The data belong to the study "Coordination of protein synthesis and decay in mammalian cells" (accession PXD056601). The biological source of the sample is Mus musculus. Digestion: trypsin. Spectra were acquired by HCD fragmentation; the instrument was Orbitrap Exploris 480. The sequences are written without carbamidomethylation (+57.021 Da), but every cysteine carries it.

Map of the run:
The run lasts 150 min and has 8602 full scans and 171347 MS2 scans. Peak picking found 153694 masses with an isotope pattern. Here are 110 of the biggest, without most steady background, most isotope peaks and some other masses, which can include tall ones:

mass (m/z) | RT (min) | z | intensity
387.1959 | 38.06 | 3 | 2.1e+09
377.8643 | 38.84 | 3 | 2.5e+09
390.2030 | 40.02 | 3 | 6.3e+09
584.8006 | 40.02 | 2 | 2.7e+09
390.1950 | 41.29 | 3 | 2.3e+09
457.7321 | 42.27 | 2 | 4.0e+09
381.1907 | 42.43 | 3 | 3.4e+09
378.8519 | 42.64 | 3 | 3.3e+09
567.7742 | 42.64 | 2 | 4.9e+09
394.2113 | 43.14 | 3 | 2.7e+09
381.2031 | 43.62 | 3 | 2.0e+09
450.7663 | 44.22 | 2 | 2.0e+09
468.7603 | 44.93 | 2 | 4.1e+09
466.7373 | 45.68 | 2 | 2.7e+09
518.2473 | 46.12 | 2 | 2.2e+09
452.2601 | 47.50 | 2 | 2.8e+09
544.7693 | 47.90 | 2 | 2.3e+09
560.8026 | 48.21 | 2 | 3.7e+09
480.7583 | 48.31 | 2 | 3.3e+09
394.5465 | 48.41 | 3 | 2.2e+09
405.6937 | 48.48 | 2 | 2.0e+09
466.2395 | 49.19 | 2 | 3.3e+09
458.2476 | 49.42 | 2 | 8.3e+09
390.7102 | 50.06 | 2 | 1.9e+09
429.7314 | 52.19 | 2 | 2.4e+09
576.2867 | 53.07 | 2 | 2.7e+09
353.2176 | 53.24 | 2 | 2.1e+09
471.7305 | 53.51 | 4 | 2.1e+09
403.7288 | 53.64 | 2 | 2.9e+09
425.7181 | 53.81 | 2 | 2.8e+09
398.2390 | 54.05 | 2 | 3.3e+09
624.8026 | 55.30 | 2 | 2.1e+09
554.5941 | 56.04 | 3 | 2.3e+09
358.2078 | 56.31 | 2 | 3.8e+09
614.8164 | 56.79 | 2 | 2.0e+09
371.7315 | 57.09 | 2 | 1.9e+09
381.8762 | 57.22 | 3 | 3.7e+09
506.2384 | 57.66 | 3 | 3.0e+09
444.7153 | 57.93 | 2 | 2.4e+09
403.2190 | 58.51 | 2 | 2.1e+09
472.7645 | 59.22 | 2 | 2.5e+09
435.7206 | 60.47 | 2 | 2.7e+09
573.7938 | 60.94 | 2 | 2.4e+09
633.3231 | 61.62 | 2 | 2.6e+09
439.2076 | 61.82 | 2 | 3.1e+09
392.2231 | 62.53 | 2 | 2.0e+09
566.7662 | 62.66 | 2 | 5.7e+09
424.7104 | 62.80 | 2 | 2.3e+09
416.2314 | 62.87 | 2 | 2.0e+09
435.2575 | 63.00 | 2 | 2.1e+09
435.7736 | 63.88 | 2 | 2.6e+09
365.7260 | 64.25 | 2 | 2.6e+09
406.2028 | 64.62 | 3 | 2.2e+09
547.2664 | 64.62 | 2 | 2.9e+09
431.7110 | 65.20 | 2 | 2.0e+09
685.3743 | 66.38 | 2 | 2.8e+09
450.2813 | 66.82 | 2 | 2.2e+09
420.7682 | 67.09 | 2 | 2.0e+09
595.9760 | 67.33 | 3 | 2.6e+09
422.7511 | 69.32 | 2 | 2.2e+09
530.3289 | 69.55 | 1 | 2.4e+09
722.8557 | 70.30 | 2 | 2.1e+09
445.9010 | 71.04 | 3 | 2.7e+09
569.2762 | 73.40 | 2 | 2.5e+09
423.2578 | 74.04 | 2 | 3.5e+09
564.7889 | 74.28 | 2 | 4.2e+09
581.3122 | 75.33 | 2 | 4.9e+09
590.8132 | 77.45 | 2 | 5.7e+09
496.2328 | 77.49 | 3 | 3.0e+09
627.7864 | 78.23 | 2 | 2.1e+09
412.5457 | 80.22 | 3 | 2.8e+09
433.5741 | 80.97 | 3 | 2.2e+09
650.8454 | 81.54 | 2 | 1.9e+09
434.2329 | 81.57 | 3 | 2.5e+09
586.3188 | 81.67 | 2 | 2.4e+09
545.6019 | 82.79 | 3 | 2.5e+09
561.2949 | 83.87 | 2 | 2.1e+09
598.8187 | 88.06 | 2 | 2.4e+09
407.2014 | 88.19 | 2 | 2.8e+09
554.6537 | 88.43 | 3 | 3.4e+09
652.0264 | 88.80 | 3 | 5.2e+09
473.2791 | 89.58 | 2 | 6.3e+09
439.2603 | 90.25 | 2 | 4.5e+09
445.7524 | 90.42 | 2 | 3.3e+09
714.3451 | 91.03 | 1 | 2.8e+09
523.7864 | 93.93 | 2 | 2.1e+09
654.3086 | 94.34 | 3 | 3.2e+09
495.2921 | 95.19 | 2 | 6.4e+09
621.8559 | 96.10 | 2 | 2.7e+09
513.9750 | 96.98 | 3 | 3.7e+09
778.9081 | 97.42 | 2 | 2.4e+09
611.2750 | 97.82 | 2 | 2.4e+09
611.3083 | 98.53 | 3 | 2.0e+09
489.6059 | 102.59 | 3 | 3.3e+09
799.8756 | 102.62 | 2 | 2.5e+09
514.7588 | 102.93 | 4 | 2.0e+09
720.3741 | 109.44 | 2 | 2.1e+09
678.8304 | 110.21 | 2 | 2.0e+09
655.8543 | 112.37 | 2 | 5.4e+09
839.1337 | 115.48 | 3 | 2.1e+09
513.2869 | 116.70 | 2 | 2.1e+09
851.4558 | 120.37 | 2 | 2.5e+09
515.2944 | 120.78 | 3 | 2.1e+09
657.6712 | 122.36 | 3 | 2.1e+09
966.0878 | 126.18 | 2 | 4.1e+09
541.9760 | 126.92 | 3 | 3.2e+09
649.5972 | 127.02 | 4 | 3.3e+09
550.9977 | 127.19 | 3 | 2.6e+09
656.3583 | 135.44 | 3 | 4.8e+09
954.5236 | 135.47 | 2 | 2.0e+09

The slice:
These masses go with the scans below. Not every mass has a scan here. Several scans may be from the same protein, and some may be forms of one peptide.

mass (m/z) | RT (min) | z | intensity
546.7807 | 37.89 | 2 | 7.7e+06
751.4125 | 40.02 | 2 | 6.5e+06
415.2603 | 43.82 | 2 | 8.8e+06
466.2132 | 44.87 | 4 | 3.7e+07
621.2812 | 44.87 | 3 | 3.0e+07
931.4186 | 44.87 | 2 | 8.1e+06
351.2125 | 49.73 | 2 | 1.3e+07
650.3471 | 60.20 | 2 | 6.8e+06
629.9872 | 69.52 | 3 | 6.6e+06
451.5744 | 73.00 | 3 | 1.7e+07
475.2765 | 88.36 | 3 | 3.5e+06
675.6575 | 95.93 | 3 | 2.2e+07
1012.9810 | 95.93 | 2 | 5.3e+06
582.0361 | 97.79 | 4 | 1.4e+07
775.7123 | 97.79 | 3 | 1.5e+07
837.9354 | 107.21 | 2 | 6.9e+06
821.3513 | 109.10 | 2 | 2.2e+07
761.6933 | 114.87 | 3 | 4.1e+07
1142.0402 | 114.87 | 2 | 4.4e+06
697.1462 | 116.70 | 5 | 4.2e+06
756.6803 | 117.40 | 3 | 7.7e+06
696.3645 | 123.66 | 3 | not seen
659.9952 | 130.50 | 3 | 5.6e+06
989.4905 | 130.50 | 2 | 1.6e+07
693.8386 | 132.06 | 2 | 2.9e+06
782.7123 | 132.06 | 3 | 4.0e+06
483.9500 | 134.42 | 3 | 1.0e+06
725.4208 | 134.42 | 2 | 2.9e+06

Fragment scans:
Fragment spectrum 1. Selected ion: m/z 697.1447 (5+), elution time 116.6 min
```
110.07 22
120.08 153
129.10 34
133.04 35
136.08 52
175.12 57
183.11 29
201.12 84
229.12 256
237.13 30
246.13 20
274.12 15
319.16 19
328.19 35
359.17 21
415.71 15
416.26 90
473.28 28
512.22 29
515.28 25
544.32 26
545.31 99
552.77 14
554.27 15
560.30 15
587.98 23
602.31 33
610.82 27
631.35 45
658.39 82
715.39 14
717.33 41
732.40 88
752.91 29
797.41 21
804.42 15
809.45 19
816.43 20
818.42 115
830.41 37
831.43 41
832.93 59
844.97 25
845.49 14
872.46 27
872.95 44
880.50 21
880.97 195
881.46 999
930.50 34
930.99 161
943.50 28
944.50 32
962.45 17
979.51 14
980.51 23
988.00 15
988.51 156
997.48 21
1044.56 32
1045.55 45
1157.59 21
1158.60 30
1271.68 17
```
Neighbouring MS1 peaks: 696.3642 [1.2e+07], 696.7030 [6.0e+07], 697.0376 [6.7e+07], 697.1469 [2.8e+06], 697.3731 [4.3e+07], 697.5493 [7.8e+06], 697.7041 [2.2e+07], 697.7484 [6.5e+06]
Rank 1: VHLAEKGDGAELIWDKDDPPAMDFVTSAANLR [0.90]
From: SUMO-activating enzyme subunit 2 (Uba2, Q9Z1F9)
Peak annotations: 175.12: y(1), 473.28: y(4), 544.32: y(5), 631.35: y(6), 732.40: y(7), 237.13: b(2), 554.27: b(11)++, 610.82: b(12)++, 602.31: b(12)-NH3++, 872.95: b(16)-H2O++, 110.07: imm(H), 120.08: imm(F)
Likely co-fragmented peptide: IDVPANRYDLLCLEGLAR, charge 3, m/z 696.70; its peaks: 229.12: b(2), 328.19: b(3), 416.26: y(4), 545.31: y(5), 658.39: y(6), 818.42: y(7), 1157.59: b(10)

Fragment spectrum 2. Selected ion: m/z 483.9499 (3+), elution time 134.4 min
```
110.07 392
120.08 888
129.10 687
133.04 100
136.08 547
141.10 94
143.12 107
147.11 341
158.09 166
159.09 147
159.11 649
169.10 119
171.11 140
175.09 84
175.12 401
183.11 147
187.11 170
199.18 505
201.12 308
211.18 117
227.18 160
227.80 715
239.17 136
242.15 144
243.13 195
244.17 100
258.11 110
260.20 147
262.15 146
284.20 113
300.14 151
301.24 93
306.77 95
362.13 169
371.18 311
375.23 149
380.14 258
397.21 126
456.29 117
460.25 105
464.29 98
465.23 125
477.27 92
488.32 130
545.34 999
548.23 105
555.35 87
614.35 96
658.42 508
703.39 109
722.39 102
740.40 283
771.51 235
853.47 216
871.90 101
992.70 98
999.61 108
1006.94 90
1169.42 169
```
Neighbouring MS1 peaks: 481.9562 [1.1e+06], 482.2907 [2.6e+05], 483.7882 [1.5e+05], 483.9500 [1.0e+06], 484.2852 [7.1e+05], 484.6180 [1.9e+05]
Rank 1: SVYTDILLGLLSR [0.99]
From: DEAH (Asp-Glu-Ala-His) box polypeptide 37 (Dhx37, Q6NZL1)
Peak annotations: 175.12: y(1), 262.15: y(2), 375.23: y(3), 488.32: y(4), 545.34: y(5), 658.42: y(6), 771.51: y(7), 999.61: y(9), 187.11: b(2), 158.09: y(1)-NH3, 169.10: b(2)-H2O, 548.23: b(5)-H2O, 159.11: a(2), 284.20: LLG internal, 362.13: YTD-H2O internal, 380.14: YTD internal, 136.08: imm(Y)

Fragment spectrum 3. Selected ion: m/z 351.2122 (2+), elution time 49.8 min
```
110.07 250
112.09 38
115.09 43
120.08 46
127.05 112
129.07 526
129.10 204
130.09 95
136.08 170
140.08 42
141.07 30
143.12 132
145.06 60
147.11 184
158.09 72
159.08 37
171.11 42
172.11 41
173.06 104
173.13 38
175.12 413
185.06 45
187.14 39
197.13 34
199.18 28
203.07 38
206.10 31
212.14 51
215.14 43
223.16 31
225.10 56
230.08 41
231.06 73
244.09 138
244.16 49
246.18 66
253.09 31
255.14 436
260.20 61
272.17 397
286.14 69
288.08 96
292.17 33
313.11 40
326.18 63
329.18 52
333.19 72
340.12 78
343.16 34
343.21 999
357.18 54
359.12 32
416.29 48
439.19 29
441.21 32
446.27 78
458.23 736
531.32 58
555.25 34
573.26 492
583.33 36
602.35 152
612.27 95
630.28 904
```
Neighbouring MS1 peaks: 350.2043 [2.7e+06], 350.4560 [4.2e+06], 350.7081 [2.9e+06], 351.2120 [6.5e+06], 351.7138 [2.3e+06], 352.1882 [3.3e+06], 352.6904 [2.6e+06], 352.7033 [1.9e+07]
Rank 1: VADGLVK [0.90]
From: Dynactin subunit 3 (Dctn3, Q9Z0Y1)
Peak annotations: 147.11: y(1), 246.18: y(2), 416.29: y(4), 531.32: y(5), 602.35: y(6), 171.11: b(2), 286.14: b(3), 343.16: b(4), 129.10: y(1)-H2O, 130.09: y(1)-NH3, 143.12: a(2)

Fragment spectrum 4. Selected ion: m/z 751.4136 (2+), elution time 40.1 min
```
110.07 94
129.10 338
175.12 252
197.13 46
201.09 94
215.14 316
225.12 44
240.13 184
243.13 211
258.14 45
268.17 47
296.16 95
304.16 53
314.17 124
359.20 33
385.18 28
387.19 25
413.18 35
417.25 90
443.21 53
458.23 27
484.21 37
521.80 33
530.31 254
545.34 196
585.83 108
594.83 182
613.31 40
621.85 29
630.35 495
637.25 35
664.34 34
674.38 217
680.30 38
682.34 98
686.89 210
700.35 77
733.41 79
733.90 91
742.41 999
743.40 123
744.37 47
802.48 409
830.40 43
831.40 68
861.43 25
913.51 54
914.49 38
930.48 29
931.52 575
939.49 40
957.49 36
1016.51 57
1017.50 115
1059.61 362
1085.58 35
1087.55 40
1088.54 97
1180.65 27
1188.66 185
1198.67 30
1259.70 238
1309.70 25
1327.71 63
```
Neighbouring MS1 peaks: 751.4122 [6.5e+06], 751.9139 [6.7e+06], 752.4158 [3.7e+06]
Rank 1: unidentified

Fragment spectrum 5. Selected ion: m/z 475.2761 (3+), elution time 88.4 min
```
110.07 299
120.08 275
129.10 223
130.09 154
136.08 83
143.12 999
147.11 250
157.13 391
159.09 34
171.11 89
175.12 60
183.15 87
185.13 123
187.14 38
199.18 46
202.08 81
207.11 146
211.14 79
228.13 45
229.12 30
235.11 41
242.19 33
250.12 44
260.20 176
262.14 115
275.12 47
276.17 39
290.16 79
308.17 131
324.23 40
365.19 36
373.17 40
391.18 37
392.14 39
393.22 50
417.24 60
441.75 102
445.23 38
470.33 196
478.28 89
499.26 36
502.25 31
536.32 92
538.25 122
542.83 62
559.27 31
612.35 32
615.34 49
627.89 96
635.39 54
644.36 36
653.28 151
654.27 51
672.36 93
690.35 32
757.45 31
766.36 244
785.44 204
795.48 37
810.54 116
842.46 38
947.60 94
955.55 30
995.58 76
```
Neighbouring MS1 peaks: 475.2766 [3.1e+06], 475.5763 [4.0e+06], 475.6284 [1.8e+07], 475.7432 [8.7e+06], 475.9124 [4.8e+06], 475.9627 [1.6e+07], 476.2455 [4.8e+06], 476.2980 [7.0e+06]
Rank 1: SLNLVDSPQPLLK [0.90]
From: Phosphorylase b kinase regulatory subunit alpha, liver isoform (Phka2, Q8BWJ3)
Peak annotations: 147.11: y(1), 260.20: y(2), 187.14: y(3)++, 470.33: y(4), 612.35: y(11)++, 129.10: y(1)-H2O, 130.09: y(1)-NH3, 242.19: y(2)-H2O
Likely co-fragmented peptide: ALLDFEDK, charge 2, m/z 475.74; its peaks: 185.13: b(2), 262.14: y(2), 391.18: y(3), 538.25: y(4), 653.28: y(5), 766.36: y(6)

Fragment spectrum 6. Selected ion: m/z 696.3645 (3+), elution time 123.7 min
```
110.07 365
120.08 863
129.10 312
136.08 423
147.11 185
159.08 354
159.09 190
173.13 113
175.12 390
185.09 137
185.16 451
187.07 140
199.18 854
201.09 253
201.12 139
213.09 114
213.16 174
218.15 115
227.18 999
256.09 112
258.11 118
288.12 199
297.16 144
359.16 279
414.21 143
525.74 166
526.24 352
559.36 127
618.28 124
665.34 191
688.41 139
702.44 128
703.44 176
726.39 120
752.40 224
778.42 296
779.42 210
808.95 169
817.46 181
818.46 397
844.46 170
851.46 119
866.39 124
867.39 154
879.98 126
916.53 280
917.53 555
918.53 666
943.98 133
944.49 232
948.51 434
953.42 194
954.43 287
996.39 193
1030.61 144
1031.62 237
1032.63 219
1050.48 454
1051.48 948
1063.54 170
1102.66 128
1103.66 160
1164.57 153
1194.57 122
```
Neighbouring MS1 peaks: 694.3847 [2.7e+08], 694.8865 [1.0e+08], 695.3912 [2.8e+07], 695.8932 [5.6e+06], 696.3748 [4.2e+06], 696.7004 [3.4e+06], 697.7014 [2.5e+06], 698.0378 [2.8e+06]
Rank 1: HYIPPGLFVDPYELASLR [0.90]
From: GPI alpha-1,4-mannosyltransferase I, stabilizing subunit (Pigx, Q99LV7)
Peak annotations: 175.12: y(1), 559.36: y(5), 851.46: y(7), 948.51: y(8), 1063.54: y(9), 414.21: b(3), 665.34: b(6), 778.42: b(7), 110.07: imm(H), 120.08: imm(F), 136.08: imm(Y)

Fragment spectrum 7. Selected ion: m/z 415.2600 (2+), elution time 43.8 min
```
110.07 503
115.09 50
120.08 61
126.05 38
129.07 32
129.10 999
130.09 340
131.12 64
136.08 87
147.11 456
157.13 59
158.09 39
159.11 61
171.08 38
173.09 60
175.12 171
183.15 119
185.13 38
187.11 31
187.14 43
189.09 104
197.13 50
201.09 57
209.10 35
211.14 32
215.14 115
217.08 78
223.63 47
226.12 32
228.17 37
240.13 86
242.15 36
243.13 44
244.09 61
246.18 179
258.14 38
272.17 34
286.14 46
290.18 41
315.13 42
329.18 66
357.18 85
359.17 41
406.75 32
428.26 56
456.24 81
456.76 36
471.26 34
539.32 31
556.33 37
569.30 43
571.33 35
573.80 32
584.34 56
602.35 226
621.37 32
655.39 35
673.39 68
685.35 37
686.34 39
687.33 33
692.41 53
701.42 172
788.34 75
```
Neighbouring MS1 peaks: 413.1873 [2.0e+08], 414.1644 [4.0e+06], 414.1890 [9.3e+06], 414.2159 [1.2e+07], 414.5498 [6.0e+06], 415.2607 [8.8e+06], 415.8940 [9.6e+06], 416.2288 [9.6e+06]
Relative to scan 3, the neutral mass is about 128.10 Da heavier. Shared peaks include scan 3's y(1), y(2) and y(6). Shifted by that mass: that scan's b(4) to 471.26 (b(5) here).
Rank 1: KVADGLVK [0.99]
From: Dynactin subunit 3 (Dctn3, Q9Z0Y1)
Peak annotations: 147.11: y(1), 246.18: y(2), 602.35: y(6), 701.42: y(7), 228.17: b(2), 471.26: b(5), 584.34: b(6), 129.10: y(1)-H2O, 130.09: y(1)-NH3, 211.14: b(2)-NH3, 406.75: p-NH3++, 244.09: ADG internal, 286.14: VAD internal, 357.18: ADGL internal

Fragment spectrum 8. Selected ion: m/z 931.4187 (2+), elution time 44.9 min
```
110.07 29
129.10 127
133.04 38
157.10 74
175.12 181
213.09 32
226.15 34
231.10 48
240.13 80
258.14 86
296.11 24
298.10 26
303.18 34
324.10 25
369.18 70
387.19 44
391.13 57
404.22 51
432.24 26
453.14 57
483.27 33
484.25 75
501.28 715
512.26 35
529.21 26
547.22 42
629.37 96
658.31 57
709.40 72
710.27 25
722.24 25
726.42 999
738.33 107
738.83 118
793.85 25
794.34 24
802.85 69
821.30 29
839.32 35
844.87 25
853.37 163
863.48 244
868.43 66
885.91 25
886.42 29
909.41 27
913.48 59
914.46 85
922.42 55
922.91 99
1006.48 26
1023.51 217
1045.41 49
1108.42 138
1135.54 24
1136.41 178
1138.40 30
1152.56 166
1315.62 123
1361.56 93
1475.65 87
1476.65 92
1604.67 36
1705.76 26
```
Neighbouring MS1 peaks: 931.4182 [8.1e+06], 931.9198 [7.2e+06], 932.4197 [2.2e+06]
Rank 1: GVTECYECHPKPTQR [0.99]
From: SUMO-activating enzyme subunit 2 (Uba2, Q9Z1F9)
Peak annotations: 175.12: y(1), 303.18: y(2), 501.28: y(4), 629.37: y(5), 726.42: y(6), 863.48: y(7), 432.24: y(7)++, 1023.51: y(8), 512.26: y(8)++, 1152.56: y(9), 1315.62: y(10), 658.31: y(10)++, 1475.65: y(11), 738.33: y(11)++, 1604.67: y(12), 802.85: y(12)++, 1705.76: y(13), 853.37: y(13)++, 157.10: b(2), 258.14: b(3), 387.19: b(4), 547.22: b(5), 839.32: b(7), 1136.41: b(9), 1361.56: b(11), 483.27: y(4)-H2O, 484.25: y(4)-NH3, 709.40: y(6)-NH3, 1006.48: y(8)-NH3, 1135.54: y(9)-NH3, 793.85: y(12)-H2O++, 794.34: y(12)-NH3++, 844.87: y(13)-NH3++, 240.13: b(3)-H2O, 369.18: b(4)-H2O, 529.21: b(5)-H2O, 821.30: b(7)-H2O, 129.10: a(2), 1108.42: a(9), 922.42: p-H2O++, 922.91: p-NH3++, 213.09: TE-H2O internal, 226.15: PK internal, 231.10: TE internal, 296.11: CY-CO internal, 298.10: CH internal, 324.10: CY internal, 391.13: TEC internal, 453.14: ECY internal, 110.07: imm(H), 133.04: imm(C(cam)), 738.83: y(11)++ M+1, 1476.65: y(11) M+1

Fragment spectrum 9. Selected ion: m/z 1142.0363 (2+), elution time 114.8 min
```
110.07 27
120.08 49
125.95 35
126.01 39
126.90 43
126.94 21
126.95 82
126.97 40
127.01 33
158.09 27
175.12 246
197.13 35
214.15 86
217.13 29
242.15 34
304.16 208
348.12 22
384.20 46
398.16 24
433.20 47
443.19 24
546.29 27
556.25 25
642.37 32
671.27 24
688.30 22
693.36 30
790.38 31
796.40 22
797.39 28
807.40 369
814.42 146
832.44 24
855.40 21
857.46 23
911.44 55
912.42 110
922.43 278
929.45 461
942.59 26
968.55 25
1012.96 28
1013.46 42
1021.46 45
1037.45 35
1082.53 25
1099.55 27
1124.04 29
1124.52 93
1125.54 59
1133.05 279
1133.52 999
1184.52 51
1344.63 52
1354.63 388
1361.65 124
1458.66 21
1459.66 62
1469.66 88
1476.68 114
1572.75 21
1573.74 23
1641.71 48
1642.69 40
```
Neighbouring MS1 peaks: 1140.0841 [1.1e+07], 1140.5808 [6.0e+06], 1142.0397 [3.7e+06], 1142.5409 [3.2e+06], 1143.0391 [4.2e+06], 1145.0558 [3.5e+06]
Rank 1: QLPFRGDDGIFDDNFIEER [0.99]
From: a variant or close relative of Sorting nexin-3 (Snx3, O70492)
Peak annotations: 175.12: y(1), 304.16: y(2), 433.20: y(3), 546.29: y(4), 693.36: y(5), 807.40: y(6), 922.43: y(7), 1037.45: y(8), 1184.52: y(9), 1354.63: y(11), 1469.66: y(12), 1641.71: y(14), 1021.46: y(17)++, 242.15: b(2), 642.37: b(5), 814.42: b(7), 929.45: b(8), 1099.55: b(10), 1361.65: b(12), 1476.68: b(13), 158.09: y(1)-NH3, 790.38: y(6)-NH3, 1012.96: y(17)-NH3++, 797.39: b(7)-NH3, 911.44: b(8)-H2O, 912.42: b(8)-NH3, 1082.53: b(10)-NH3, 1344.63: b(12)-NH3, 1458.66: b(13)-H2O, 1459.66: b(13)-NH3, 214.15: a(2), 1133.52: p-NH3++, 688.30: PFRGDD internal, 120.08: imm(F), 1013.46: y(17)-NH3++ M+1

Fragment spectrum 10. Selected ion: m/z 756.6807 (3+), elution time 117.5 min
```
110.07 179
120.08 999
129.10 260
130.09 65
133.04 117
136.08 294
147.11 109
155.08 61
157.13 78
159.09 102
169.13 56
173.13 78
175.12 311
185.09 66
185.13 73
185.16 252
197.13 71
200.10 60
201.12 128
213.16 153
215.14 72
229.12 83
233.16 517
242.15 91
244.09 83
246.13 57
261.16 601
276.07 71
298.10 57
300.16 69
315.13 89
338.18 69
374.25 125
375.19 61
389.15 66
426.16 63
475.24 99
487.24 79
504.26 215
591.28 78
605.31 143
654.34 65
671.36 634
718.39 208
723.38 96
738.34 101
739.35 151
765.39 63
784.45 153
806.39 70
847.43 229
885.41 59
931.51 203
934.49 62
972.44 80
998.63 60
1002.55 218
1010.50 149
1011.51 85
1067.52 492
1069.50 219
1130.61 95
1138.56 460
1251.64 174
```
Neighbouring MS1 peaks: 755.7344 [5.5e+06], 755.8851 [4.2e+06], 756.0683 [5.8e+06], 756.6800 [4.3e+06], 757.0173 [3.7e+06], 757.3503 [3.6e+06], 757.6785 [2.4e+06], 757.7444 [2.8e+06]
Rank 1: QDAQCIDCFQAFLPVHYR [0.99]
From: GPI alpha-1,4-mannosyltransferase I, stabilizing subunit (Pigx, Q99LV7)
Peak annotations: 175.12: y(1), 338.18: y(2), 475.24: y(3), 671.36: y(5), 784.45: y(6), 931.51: y(7), 1002.55: y(8), 1130.61: y(9), 244.09: b(2), 315.13: b(3), 654.34: y(5)-NH3, 298.10: b(3)-NH3, 426.16: b(4)-NH3, 389.15: CID internal, 110.07: imm(H), 120.08: imm(F), 133.04: imm(C(cam)), 136.08: imm(Y)
Likely co-fragmented peptide: LFLAGYELTPTMR, charge 2, m/z 756.40; its peaks: 261.16: b(2), 374.25: b(3), 504.26: y(4), 605.31: y(5), 718.39: y(6), 847.43: y(7), 1010.50: y(8), 1067.52: y(9), 1138.56: y(10), 1251.64: y(11)

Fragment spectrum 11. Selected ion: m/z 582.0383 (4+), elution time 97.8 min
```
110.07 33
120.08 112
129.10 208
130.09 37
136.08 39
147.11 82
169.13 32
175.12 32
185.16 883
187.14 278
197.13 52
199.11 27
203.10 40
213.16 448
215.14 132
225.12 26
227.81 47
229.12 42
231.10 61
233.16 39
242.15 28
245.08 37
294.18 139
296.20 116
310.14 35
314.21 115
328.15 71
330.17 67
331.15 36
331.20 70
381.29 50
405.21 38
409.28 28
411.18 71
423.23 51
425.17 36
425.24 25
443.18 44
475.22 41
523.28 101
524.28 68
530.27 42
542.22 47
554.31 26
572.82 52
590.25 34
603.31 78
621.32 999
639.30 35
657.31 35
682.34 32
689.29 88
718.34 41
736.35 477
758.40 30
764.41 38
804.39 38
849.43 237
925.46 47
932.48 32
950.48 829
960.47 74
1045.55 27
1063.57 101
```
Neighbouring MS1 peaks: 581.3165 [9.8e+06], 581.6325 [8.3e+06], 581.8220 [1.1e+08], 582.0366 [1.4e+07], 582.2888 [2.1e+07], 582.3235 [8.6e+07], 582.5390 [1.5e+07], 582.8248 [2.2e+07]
Rank 1: CLHMFLQDEIIDKSYTPSK [0.90]
From: Sorting nexin-3 (Snx3, O70492)
Peak annotations: 147.11: y(1), 331.20: y(3), 682.34: y(6), 925.46: y(8), 411.18: b(3), 542.22: b(4), 689.29: b(5), 129.10: y(1)-H2O, 130.09: y(1)-NH3, 110.07: imm(H), 120.08: imm(F), 136.08: imm(Y)
Likely co-fragmented peptide: VLTIDPTEFK, charge 2, m/z 581.82; its peaks: 213.16: b(2), 294.18: y(2), 314.21: b(3), 423.23: y(3), 524.28: y(4), 621.32: y(5), 736.35: y(6), 849.43: y(7), 950.48: y(8), 1063.57: y(9)

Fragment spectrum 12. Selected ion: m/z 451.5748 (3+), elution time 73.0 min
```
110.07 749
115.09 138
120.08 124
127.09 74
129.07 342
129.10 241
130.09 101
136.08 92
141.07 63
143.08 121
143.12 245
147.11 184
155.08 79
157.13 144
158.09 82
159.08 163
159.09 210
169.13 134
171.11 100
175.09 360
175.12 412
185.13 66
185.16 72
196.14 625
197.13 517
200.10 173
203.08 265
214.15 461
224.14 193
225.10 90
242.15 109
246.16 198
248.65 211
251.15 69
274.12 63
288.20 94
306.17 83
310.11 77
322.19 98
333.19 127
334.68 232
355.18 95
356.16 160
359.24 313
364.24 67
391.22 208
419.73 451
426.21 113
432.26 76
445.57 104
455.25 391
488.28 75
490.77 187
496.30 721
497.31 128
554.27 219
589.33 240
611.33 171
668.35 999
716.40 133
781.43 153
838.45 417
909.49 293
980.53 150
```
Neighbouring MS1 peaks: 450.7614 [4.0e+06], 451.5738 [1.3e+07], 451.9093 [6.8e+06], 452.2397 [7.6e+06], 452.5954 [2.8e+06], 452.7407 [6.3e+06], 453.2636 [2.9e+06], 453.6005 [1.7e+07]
Rank 1: QIMAAGLGDHLAR [0.99]
From: DEAH (Asp-Glu-Ala-His) box polypeptide 37 (Dhx37, Q6NZL1)
Peak annotations: 175.12: y(1), 246.16: y(2), 359.24: y(3), 496.30: y(4), 248.65: y(4)++, 611.33: y(5), 306.17: y(5)++, 668.35: y(6), 334.68: y(6)++, 781.43: y(7), 391.22: y(7)++, 838.45: y(8), 419.73: y(8)++, 909.49: y(9), 455.25: y(9)++, 980.53: y(10), 490.77: y(10)++, 242.15: b(2), 158.09: y(1)-NH3, 224.14: b(2)-H2O, 355.18: b(3)-H2O, 356.16: b(3)-NH3, 426.21: b(4)-H2O, 214.15: a(2), 445.57: p-H2O+++, 115.09: AA-CO internal, 129.07: AG internal, 143.08: AA internal, 143.12: GL-CO internal, 157.13: LA-CO internal, 171.11: GL internal, 175.09: MA-CO internal, 185.13: LA internal, 200.10: AAG internal, 203.08: MA internal, 251.15: HL internal, 274.12: MAA internal, 310.11: GDH internal, 322.19: HLA internal, 110.07: imm(H)

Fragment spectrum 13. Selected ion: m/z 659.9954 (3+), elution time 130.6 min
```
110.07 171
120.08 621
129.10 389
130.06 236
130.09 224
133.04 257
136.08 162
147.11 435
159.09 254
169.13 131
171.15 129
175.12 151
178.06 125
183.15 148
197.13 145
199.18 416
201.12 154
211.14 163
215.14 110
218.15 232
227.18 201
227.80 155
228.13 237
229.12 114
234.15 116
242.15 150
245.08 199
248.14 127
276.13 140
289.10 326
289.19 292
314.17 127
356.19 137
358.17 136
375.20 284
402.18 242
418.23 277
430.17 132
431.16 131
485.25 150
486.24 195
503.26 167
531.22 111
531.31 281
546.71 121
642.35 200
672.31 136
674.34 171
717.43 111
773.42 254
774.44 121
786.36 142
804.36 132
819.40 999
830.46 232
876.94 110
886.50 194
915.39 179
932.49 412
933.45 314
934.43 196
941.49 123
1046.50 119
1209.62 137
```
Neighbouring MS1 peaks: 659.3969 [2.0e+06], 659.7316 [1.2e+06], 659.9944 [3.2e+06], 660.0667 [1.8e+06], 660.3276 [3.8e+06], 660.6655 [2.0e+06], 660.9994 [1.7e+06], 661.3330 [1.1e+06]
Rank 1: QFVQWDELLCQLEAAK [0.99]
From: Dynactin subunit 3 (Dctn3, Q9Z0Y1)
Peak annotations: 147.11: y(1), 218.15: y(2), 289.19: y(3), 418.23: y(4), 531.31: y(5), 819.40: y(7), 932.49: y(8), 375.20: b(3), 503.26: b(4), 804.36: b(6), 1046.50: b(8), 129.10: y(1)-H2O, 130.09: y(1)-NH3, 201.12: y(2)-NH3, 642.35: y(6)-NH3, 358.17: b(3)-NH3, 485.25: b(4)-H2O, 486.24: b(4)-NH3, 672.31: b(5)-NH3, 786.36: b(6)-H2O, 915.39: b(7)-H2O, 248.14: a(2), 199.18: LL-CO internal, 227.18: LL internal, 228.13: VQ internal, 242.15: QL internal, 245.08: DE internal, 289.10: CQ internal, 314.17: LEA internal, 402.18: LCQ internal, 430.17: QWD internal, 431.16: WDE internal, 531.22: CQLE internal, 120.08: imm(F), 133.04: imm(C(cam)), 159.09: imm(W)

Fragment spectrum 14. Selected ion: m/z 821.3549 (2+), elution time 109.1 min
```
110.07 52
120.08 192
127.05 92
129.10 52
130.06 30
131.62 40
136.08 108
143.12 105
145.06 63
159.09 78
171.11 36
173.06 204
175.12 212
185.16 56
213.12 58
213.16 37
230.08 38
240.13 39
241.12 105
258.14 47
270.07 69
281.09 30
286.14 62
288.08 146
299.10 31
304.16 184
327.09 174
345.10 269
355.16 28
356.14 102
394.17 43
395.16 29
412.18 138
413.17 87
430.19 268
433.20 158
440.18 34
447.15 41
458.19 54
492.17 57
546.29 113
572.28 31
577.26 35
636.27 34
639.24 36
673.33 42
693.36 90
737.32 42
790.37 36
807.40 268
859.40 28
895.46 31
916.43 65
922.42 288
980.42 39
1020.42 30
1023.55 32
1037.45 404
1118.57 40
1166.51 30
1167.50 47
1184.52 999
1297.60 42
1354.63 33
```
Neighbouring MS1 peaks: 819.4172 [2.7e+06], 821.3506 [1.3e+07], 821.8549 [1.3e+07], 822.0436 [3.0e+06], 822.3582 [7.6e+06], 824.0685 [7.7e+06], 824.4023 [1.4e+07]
Against scan 9, this peptide measures about 641.36 Da lighter. Shared peaks include that scan's y(3), y(4), y(5), y(6), y(7), y(8), y(9) and y(11). Moved by the same mass: scan 9's b(7) to 173.06 (b(2) here), b(8) to 288.08 (b(3) here), b(10) to 458.19 (b(5) here).
Rank 1: GDDGIFDDNFIEER [0.99]
From: Sorting nexin-3 (Snx3, O70492)
Peak annotations: 175.12: y(1), 304.16: y(2), 433.20: y(3), 546.29: y(4), 693.36: y(5), 807.40: y(6), 922.42: y(7), 1037.45: y(8), 1184.52: y(9), 1297.60: y(10), 1354.63: y(11), 173.06: b(2), 288.08: b(3), 345.10: b(4), 458.19: b(5), 790.37: y(6)-NH3, 1020.42: y(8)-NH3, 1166.51: y(9)-H2O, 1167.50: y(9)-NH3, 270.07: b(3)-H2O, 327.09: b(4)-H2O, 440.18: b(5)-H2O, 145.06: a(2), 430.19: a(5), 143.12: GI-CO internal, 171.11: GI internal, 230.08: DN internal, 286.14: DGI internal, 492.17: FDDN internal, 120.08: imm(F)

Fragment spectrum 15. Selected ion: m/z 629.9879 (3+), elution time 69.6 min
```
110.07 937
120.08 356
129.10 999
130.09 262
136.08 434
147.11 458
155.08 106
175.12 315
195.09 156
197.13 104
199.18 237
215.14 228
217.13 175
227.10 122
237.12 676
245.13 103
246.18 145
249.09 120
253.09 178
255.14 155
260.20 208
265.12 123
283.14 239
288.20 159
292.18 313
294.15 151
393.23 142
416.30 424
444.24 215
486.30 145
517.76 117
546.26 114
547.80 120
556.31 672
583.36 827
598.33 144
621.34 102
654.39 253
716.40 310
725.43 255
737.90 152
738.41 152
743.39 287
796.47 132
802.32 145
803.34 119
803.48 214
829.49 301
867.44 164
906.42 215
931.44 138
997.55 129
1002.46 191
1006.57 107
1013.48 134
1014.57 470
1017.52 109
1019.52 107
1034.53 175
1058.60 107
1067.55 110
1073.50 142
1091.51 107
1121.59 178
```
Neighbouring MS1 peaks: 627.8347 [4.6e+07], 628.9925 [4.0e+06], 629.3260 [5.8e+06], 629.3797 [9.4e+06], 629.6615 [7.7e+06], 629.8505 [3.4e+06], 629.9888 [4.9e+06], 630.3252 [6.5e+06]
Rank 1: unidentified
Several fragments fit a peptide of similar m/z: EGPEPRPEGAAAAAPTLPR, charge 3, m/z 629.66; its peaks: 175.12: y(1), 486.30: y(4), 583.36: y(5), 654.39: y(6), 725.43: y(7), 796.47: y(8), 1091.51: b(11)

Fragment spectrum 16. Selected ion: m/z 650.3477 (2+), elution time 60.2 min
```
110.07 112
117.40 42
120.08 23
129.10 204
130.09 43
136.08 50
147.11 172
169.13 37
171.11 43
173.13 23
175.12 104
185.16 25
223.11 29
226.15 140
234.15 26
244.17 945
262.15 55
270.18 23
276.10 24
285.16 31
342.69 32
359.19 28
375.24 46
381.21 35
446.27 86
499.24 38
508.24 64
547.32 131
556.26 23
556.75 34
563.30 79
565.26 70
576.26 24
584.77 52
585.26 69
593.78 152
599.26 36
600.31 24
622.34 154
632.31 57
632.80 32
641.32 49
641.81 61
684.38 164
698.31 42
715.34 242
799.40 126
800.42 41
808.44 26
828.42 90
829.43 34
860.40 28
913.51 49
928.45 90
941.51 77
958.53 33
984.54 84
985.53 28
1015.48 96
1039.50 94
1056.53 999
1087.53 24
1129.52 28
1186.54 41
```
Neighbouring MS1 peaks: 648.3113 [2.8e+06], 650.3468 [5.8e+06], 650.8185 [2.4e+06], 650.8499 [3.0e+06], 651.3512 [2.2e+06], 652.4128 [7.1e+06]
Rank 1: RVQSEDLLDPK [0.99]
From: DEAH (Asp-Glu-Ala-His) box polypeptide 37 (Dhx37, Q6NZL1)
Peak annotations: 147.11: y(1), 244.17: y(2), 359.19: y(3), 829.43: y(7), 600.31: b(5), 715.34: b(6), 828.42: b(7), 941.51: b(8), 1056.53: b(9), 129.10: y(1)-H2O, 130.09: y(1)-NH3, 226.15: y(2)-H2O, 698.31: b(6)-NH3, 1039.50: b(9)-NH3, 913.51: a(8)

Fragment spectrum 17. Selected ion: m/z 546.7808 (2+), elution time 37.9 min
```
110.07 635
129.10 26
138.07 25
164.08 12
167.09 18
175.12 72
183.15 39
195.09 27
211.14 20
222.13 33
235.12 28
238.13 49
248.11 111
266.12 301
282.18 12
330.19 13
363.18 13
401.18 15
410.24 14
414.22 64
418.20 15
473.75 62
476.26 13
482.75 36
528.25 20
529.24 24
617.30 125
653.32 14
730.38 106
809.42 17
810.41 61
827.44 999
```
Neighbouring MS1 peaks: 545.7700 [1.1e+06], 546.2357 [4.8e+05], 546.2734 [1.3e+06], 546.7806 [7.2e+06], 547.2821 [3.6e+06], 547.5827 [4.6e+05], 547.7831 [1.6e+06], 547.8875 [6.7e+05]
Rank 1: AGHPLAQNER [0.99]
From: Sorting nexin-3 (Snx3, O70492) (or a close relative)
Peak annotations: 175.12: y(1), 418.20: y(3), 617.30: y(5), 730.38: y(6), 827.44: y(7), 414.22: y(7)++, 482.75: y(8)++, 266.12: b(3), 363.18: b(4), 476.26: b(5), 401.18: y(3)-NH3, 528.25: y(4)-H2O, 529.24: y(4)-NH3, 809.42: y(7)-H2O, 810.41: y(7)-NH3, 473.75: y(8)-H2O++, 248.11: b(3)-H2O, 238.13: a(3), 167.09: GH-CO internal, 183.15: PL-CO internal, 195.09: GH internal, 211.14: PL internal, 235.12: HP internal, 282.18: PLA internal, 410.24: PLAQ internal, 653.32: PLAQNE internal, 110.07: imm(H)

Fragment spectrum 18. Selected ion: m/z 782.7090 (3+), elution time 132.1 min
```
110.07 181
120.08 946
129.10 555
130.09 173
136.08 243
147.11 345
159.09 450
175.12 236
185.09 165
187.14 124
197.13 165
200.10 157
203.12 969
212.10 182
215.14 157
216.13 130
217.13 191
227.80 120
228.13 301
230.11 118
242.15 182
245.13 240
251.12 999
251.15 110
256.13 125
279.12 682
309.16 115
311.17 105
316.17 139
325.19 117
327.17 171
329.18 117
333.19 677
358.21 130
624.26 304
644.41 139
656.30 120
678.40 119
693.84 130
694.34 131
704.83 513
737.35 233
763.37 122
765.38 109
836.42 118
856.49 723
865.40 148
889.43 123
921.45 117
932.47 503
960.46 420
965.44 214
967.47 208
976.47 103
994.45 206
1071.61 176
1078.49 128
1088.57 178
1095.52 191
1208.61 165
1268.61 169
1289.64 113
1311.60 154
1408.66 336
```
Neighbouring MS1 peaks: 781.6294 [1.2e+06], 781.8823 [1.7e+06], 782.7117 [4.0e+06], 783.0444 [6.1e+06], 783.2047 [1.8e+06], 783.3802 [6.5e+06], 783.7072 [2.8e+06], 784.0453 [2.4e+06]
Rank 1: unassigned

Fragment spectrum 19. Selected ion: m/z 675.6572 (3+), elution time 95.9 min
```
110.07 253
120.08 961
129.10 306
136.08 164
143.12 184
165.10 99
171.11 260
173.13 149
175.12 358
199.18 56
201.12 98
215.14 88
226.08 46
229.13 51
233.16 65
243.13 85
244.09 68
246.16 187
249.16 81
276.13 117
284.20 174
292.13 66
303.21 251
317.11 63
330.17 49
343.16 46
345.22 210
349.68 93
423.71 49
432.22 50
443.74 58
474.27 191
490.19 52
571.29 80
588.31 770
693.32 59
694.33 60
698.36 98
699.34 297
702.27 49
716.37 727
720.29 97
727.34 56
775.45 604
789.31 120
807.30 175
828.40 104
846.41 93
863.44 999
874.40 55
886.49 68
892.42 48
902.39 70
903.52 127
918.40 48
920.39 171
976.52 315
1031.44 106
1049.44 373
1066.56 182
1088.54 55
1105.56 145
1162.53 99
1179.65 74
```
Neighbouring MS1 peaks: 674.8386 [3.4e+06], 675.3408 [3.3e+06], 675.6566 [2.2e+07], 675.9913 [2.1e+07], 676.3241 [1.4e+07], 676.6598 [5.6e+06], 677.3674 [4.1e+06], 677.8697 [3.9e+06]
Rank 1: MKDDTESLEIFQNEVAR [0.98]
From: Endoplasmic reticulum resident protein 44 (Erp44, Q9D1Q6)
Peak annotations: 175.12: y(1), 246.16: y(2), 345.22: y(3), 474.27: y(4), 588.31: y(5), 716.37: y(6), 863.44: y(7), 432.22: y(7)++, 976.52: y(8), 1105.56: y(9), 490.19: b(4), 720.29: b(6), 920.39: b(8), 1049.44: b(9), 1162.53: b(10), 229.13: y(2)-NH3, 571.29: y(5)-NH3, 698.36: y(6)-H2O, 699.34: y(6)-NH3, 349.68: y(6)-H2O++, 846.41: y(7)-NH3, 423.71: y(7)-NH3++, 1088.54: y(9)-NH3, 874.40: y(15)-H2O++, 702.27: b(6)-H2O, 789.31: b(7)-H2O, 902.39: b(8)-H2O, 1031.44: b(9)-H2O, 143.12: VA-CO internal, 171.11: VA internal, 173.13: SL-CO internal, 201.12: SL internal, 215.14: LE-CO internal, 226.08: NE-H2O internal, 243.13: LE internal, 244.09: NE internal, 276.13: FQ internal, 330.17: ESL internal, 343.16: NEV internal, 120.08: imm(F)

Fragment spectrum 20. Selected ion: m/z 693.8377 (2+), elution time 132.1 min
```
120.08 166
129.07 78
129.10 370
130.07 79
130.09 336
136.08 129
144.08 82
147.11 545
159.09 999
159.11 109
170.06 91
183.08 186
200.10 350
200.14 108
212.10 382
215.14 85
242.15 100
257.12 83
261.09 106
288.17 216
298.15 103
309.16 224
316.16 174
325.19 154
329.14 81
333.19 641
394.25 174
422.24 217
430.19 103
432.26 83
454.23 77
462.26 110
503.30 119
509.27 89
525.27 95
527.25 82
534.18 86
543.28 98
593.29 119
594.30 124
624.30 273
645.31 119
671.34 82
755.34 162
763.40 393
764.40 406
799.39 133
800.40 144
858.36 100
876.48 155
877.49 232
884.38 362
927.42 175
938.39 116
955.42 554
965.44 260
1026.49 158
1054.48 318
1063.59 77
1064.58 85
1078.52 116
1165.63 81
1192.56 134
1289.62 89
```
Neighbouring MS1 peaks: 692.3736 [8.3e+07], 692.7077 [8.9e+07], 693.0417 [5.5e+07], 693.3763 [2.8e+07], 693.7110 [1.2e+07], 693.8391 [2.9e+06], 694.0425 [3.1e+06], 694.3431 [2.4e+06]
Rank 1: PPNISDMEAVWK [0.99]
From: Vesicle-associated membrane protein-associated protein A (Vapa, Q9WV55)
Peak annotations: 147.11: y(1), 333.19: y(2), 432.26: y(3), 503.30: y(4), 965.44: y(8), 1078.52: y(9), 1192.56: y(10), 1289.62: y(11), 645.31: y(11)++, 309.16: b(3), 422.24: b(4), 509.27: b(5), 624.30: b(6), 755.34: b(7), 884.38: b(8), 955.42: b(9), 1054.48: b(10), 129.10: y(1)-H2O, 130.09: y(1)-NH3, 316.16: y(2)-NH3, 938.39: b(9)-NH3, 927.42: a(9), 1026.49: a(10), 212.10: PN internal, 261.09: ME internal, 325.19: PNI internal, 430.19: NISD internal, 159.09: imm(W)

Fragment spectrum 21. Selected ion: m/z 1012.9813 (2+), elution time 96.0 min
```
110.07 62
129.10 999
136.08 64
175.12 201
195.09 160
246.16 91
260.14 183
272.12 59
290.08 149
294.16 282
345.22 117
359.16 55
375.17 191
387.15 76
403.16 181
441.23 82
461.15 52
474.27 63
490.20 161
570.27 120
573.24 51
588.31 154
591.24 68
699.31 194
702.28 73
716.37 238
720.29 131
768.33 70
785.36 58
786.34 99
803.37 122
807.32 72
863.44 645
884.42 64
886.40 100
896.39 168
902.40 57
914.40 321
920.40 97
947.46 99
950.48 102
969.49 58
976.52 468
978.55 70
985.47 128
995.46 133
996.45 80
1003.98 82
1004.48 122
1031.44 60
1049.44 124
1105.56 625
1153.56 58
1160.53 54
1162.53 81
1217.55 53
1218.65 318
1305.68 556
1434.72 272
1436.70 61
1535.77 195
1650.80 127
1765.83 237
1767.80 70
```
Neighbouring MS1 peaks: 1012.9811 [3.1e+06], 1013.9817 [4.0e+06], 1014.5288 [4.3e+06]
Same neutral mass as scan 19, in a different charge state and at about the same time. The peaks in common include that scan's y(2), y(3), y(4), y(5), y(6), y(7), y(8) and y(9).
Rank 1: MKDDTESLEIFQNEVAR [0.99]
From: Endoplasmic reticulum resident protein 44 (Erp44, Q9D1Q6)
Peak annotations: 175.12: y(1), 246.16: y(2), 345.22: y(3), 474.27: y(4), 588.31: y(5), 716.37: y(6), 863.44: y(7), 976.52: y(8), 1105.56: y(9), 1218.65: y(10), 1305.68: y(11), 1434.72: y(12), 1535.77: y(13), 1650.80: y(14), 1765.83: y(15), 947.46: y(16)++, 260.14: b(2), 375.17: b(3), 490.20: b(4), 591.24: b(5), 720.29: b(6), 807.32: b(7), 920.40: b(8), 1049.44: b(9), 1162.53: b(10), 573.24: b(5)-H2O, 702.28: b(6)-H2O, 902.40: b(8)-H2O, 1031.44: b(9)-H2O, 1003.98: p-H2O++, 1004.48: p-NH3++, 359.16: KDD internal

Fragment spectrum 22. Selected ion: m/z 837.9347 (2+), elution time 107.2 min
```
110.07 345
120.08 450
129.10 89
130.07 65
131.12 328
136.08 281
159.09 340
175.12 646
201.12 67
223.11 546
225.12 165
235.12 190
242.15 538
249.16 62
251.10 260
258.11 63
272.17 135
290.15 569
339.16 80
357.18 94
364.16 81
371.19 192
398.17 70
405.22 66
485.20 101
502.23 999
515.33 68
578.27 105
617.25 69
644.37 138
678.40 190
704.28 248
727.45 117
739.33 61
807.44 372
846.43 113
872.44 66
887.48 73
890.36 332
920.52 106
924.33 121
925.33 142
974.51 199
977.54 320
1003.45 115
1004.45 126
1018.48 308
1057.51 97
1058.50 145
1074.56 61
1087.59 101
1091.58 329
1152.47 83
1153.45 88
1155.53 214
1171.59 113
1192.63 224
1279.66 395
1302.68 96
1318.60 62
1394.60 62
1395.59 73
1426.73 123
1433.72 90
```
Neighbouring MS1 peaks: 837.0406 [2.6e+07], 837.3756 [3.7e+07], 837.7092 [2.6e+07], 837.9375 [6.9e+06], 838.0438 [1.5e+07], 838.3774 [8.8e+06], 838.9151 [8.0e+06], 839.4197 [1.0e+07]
Rank 1: LQMSQLSCPITALGR [0.99]
From: DEAH (Asp-Glu-Ala-His) box polypeptide 37 (Dhx37, Q6NZL1)
Peak annotations: 175.12: y(1), 727.45: y(7), 887.48: y(8), 974.51: y(9), 1087.59: y(10), 1302.68: y(12), 1433.72: y(13), 242.15: b(2), 225.12: b(2)-NH3
Likely co-fragmented peptide: SYFSTNGIEYNIIR, charge 2, m/z 838.92; its peaks: 251.10: b(2), 398.17: b(3), 515.33: y(4), 678.40: y(5), 807.44: y(6), 920.52: y(7), 977.54: y(8), 1091.58: y(9), 1192.63: y(10), 1279.66: y(11), 1426.73: y(12)

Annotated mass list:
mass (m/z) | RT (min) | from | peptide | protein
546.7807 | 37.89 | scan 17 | AGHPLAQNER | Snx3 (or a close relative)
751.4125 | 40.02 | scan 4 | not assigned | -
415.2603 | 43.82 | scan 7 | KVADGLVK | Dctn3
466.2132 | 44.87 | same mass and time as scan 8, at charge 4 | GVTECYECHPKPTQR | Uba2
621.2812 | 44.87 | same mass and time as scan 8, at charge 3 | GVTECYECHPKPTQR | Uba2
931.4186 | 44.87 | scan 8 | GVTECYECHPKPTQR | Uba2
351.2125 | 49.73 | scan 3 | VADGLVK | Dctn3
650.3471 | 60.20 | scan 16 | RVQSEDLLDPK | Dhx37
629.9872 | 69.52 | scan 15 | not assigned | -
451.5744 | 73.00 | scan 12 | QIMAAGLGDHLAR | Dhx37
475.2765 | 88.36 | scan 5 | SLNLVDSPQPLLK | Phka2
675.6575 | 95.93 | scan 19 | MKDDTESLEIFQNEVAR | Erp44
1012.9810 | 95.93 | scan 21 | MKDDTESLEIFQNEVAR | Erp44
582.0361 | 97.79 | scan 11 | CLHMFLQDEIIDKSYTPSK | Snx3
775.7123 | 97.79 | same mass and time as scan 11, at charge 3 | CLHMFLQDEIIDKSYTPSK | Snx3
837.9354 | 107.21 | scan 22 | LQMSQLSCPITALGR | Dhx37
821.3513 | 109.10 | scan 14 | GDDGIFDDNFIEER | Snx3
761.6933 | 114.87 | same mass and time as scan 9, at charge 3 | QLPFRGDDGIFDDNFIEER | a variant or close relative of Snx3
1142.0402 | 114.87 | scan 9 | QLPFRGDDGIFDDNFIEER | a variant or close relative of Snx3
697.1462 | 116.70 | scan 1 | VHLAEKGDGAELIWDKDDPPAMDFVTSAANLR | Uba2
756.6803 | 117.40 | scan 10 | QDAQCIDCFQAFLPVHYR | Pigx
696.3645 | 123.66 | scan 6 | HYIPPGLFVDPYELASLR | Pigx
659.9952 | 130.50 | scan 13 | QFVQWDELLCQLEAAK | Dctn3
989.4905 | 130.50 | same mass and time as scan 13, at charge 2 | QFVQWDELLCQLEAAK | Dctn3
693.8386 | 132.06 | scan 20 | PPNISDMEAVWK | Vapa
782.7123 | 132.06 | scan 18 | not assigned | -
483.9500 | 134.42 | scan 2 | SVYTDILLGLLSR | Dhx37
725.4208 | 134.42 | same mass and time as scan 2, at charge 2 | SVYTDILLGLLSR | Dhx37

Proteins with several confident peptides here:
- Scans 1 and 8: 2 peptides of SUMO-activating enzyme subunit 2 (Uba2, Q9Z1F9). These scans cover residues 154-168 and 329-360 of its 638 residues.
- Scans 2, 12, 16 and 22: 4 peptides of DEAH (Asp-Glu-Ala-His) box polypeptide 37 (Dhx37, Q6NZL1). These scans cover residues 374-386, 752-766 and 920-943 of its 1150 residues.
- Scans 3, 7 and 13: 3 peptides of Dynactin subunit 3 (Dctn3, Q9Z0Y1). These scans cover residues 32-39 and 164-179 of its 186 residues.
- Scans 6 and 10: 2 peptides of GPI alpha-1,4-mannosyltransferase I, stabilizing subunit (Pigx, Q99LV7). These scans cover residues 79-96 and 130-147 of its 254 residues.
- Scans 9, 11, 14 and 17: 4 peptides of Sorting nexin-3 (Snx3, O70492) or of its close relatives.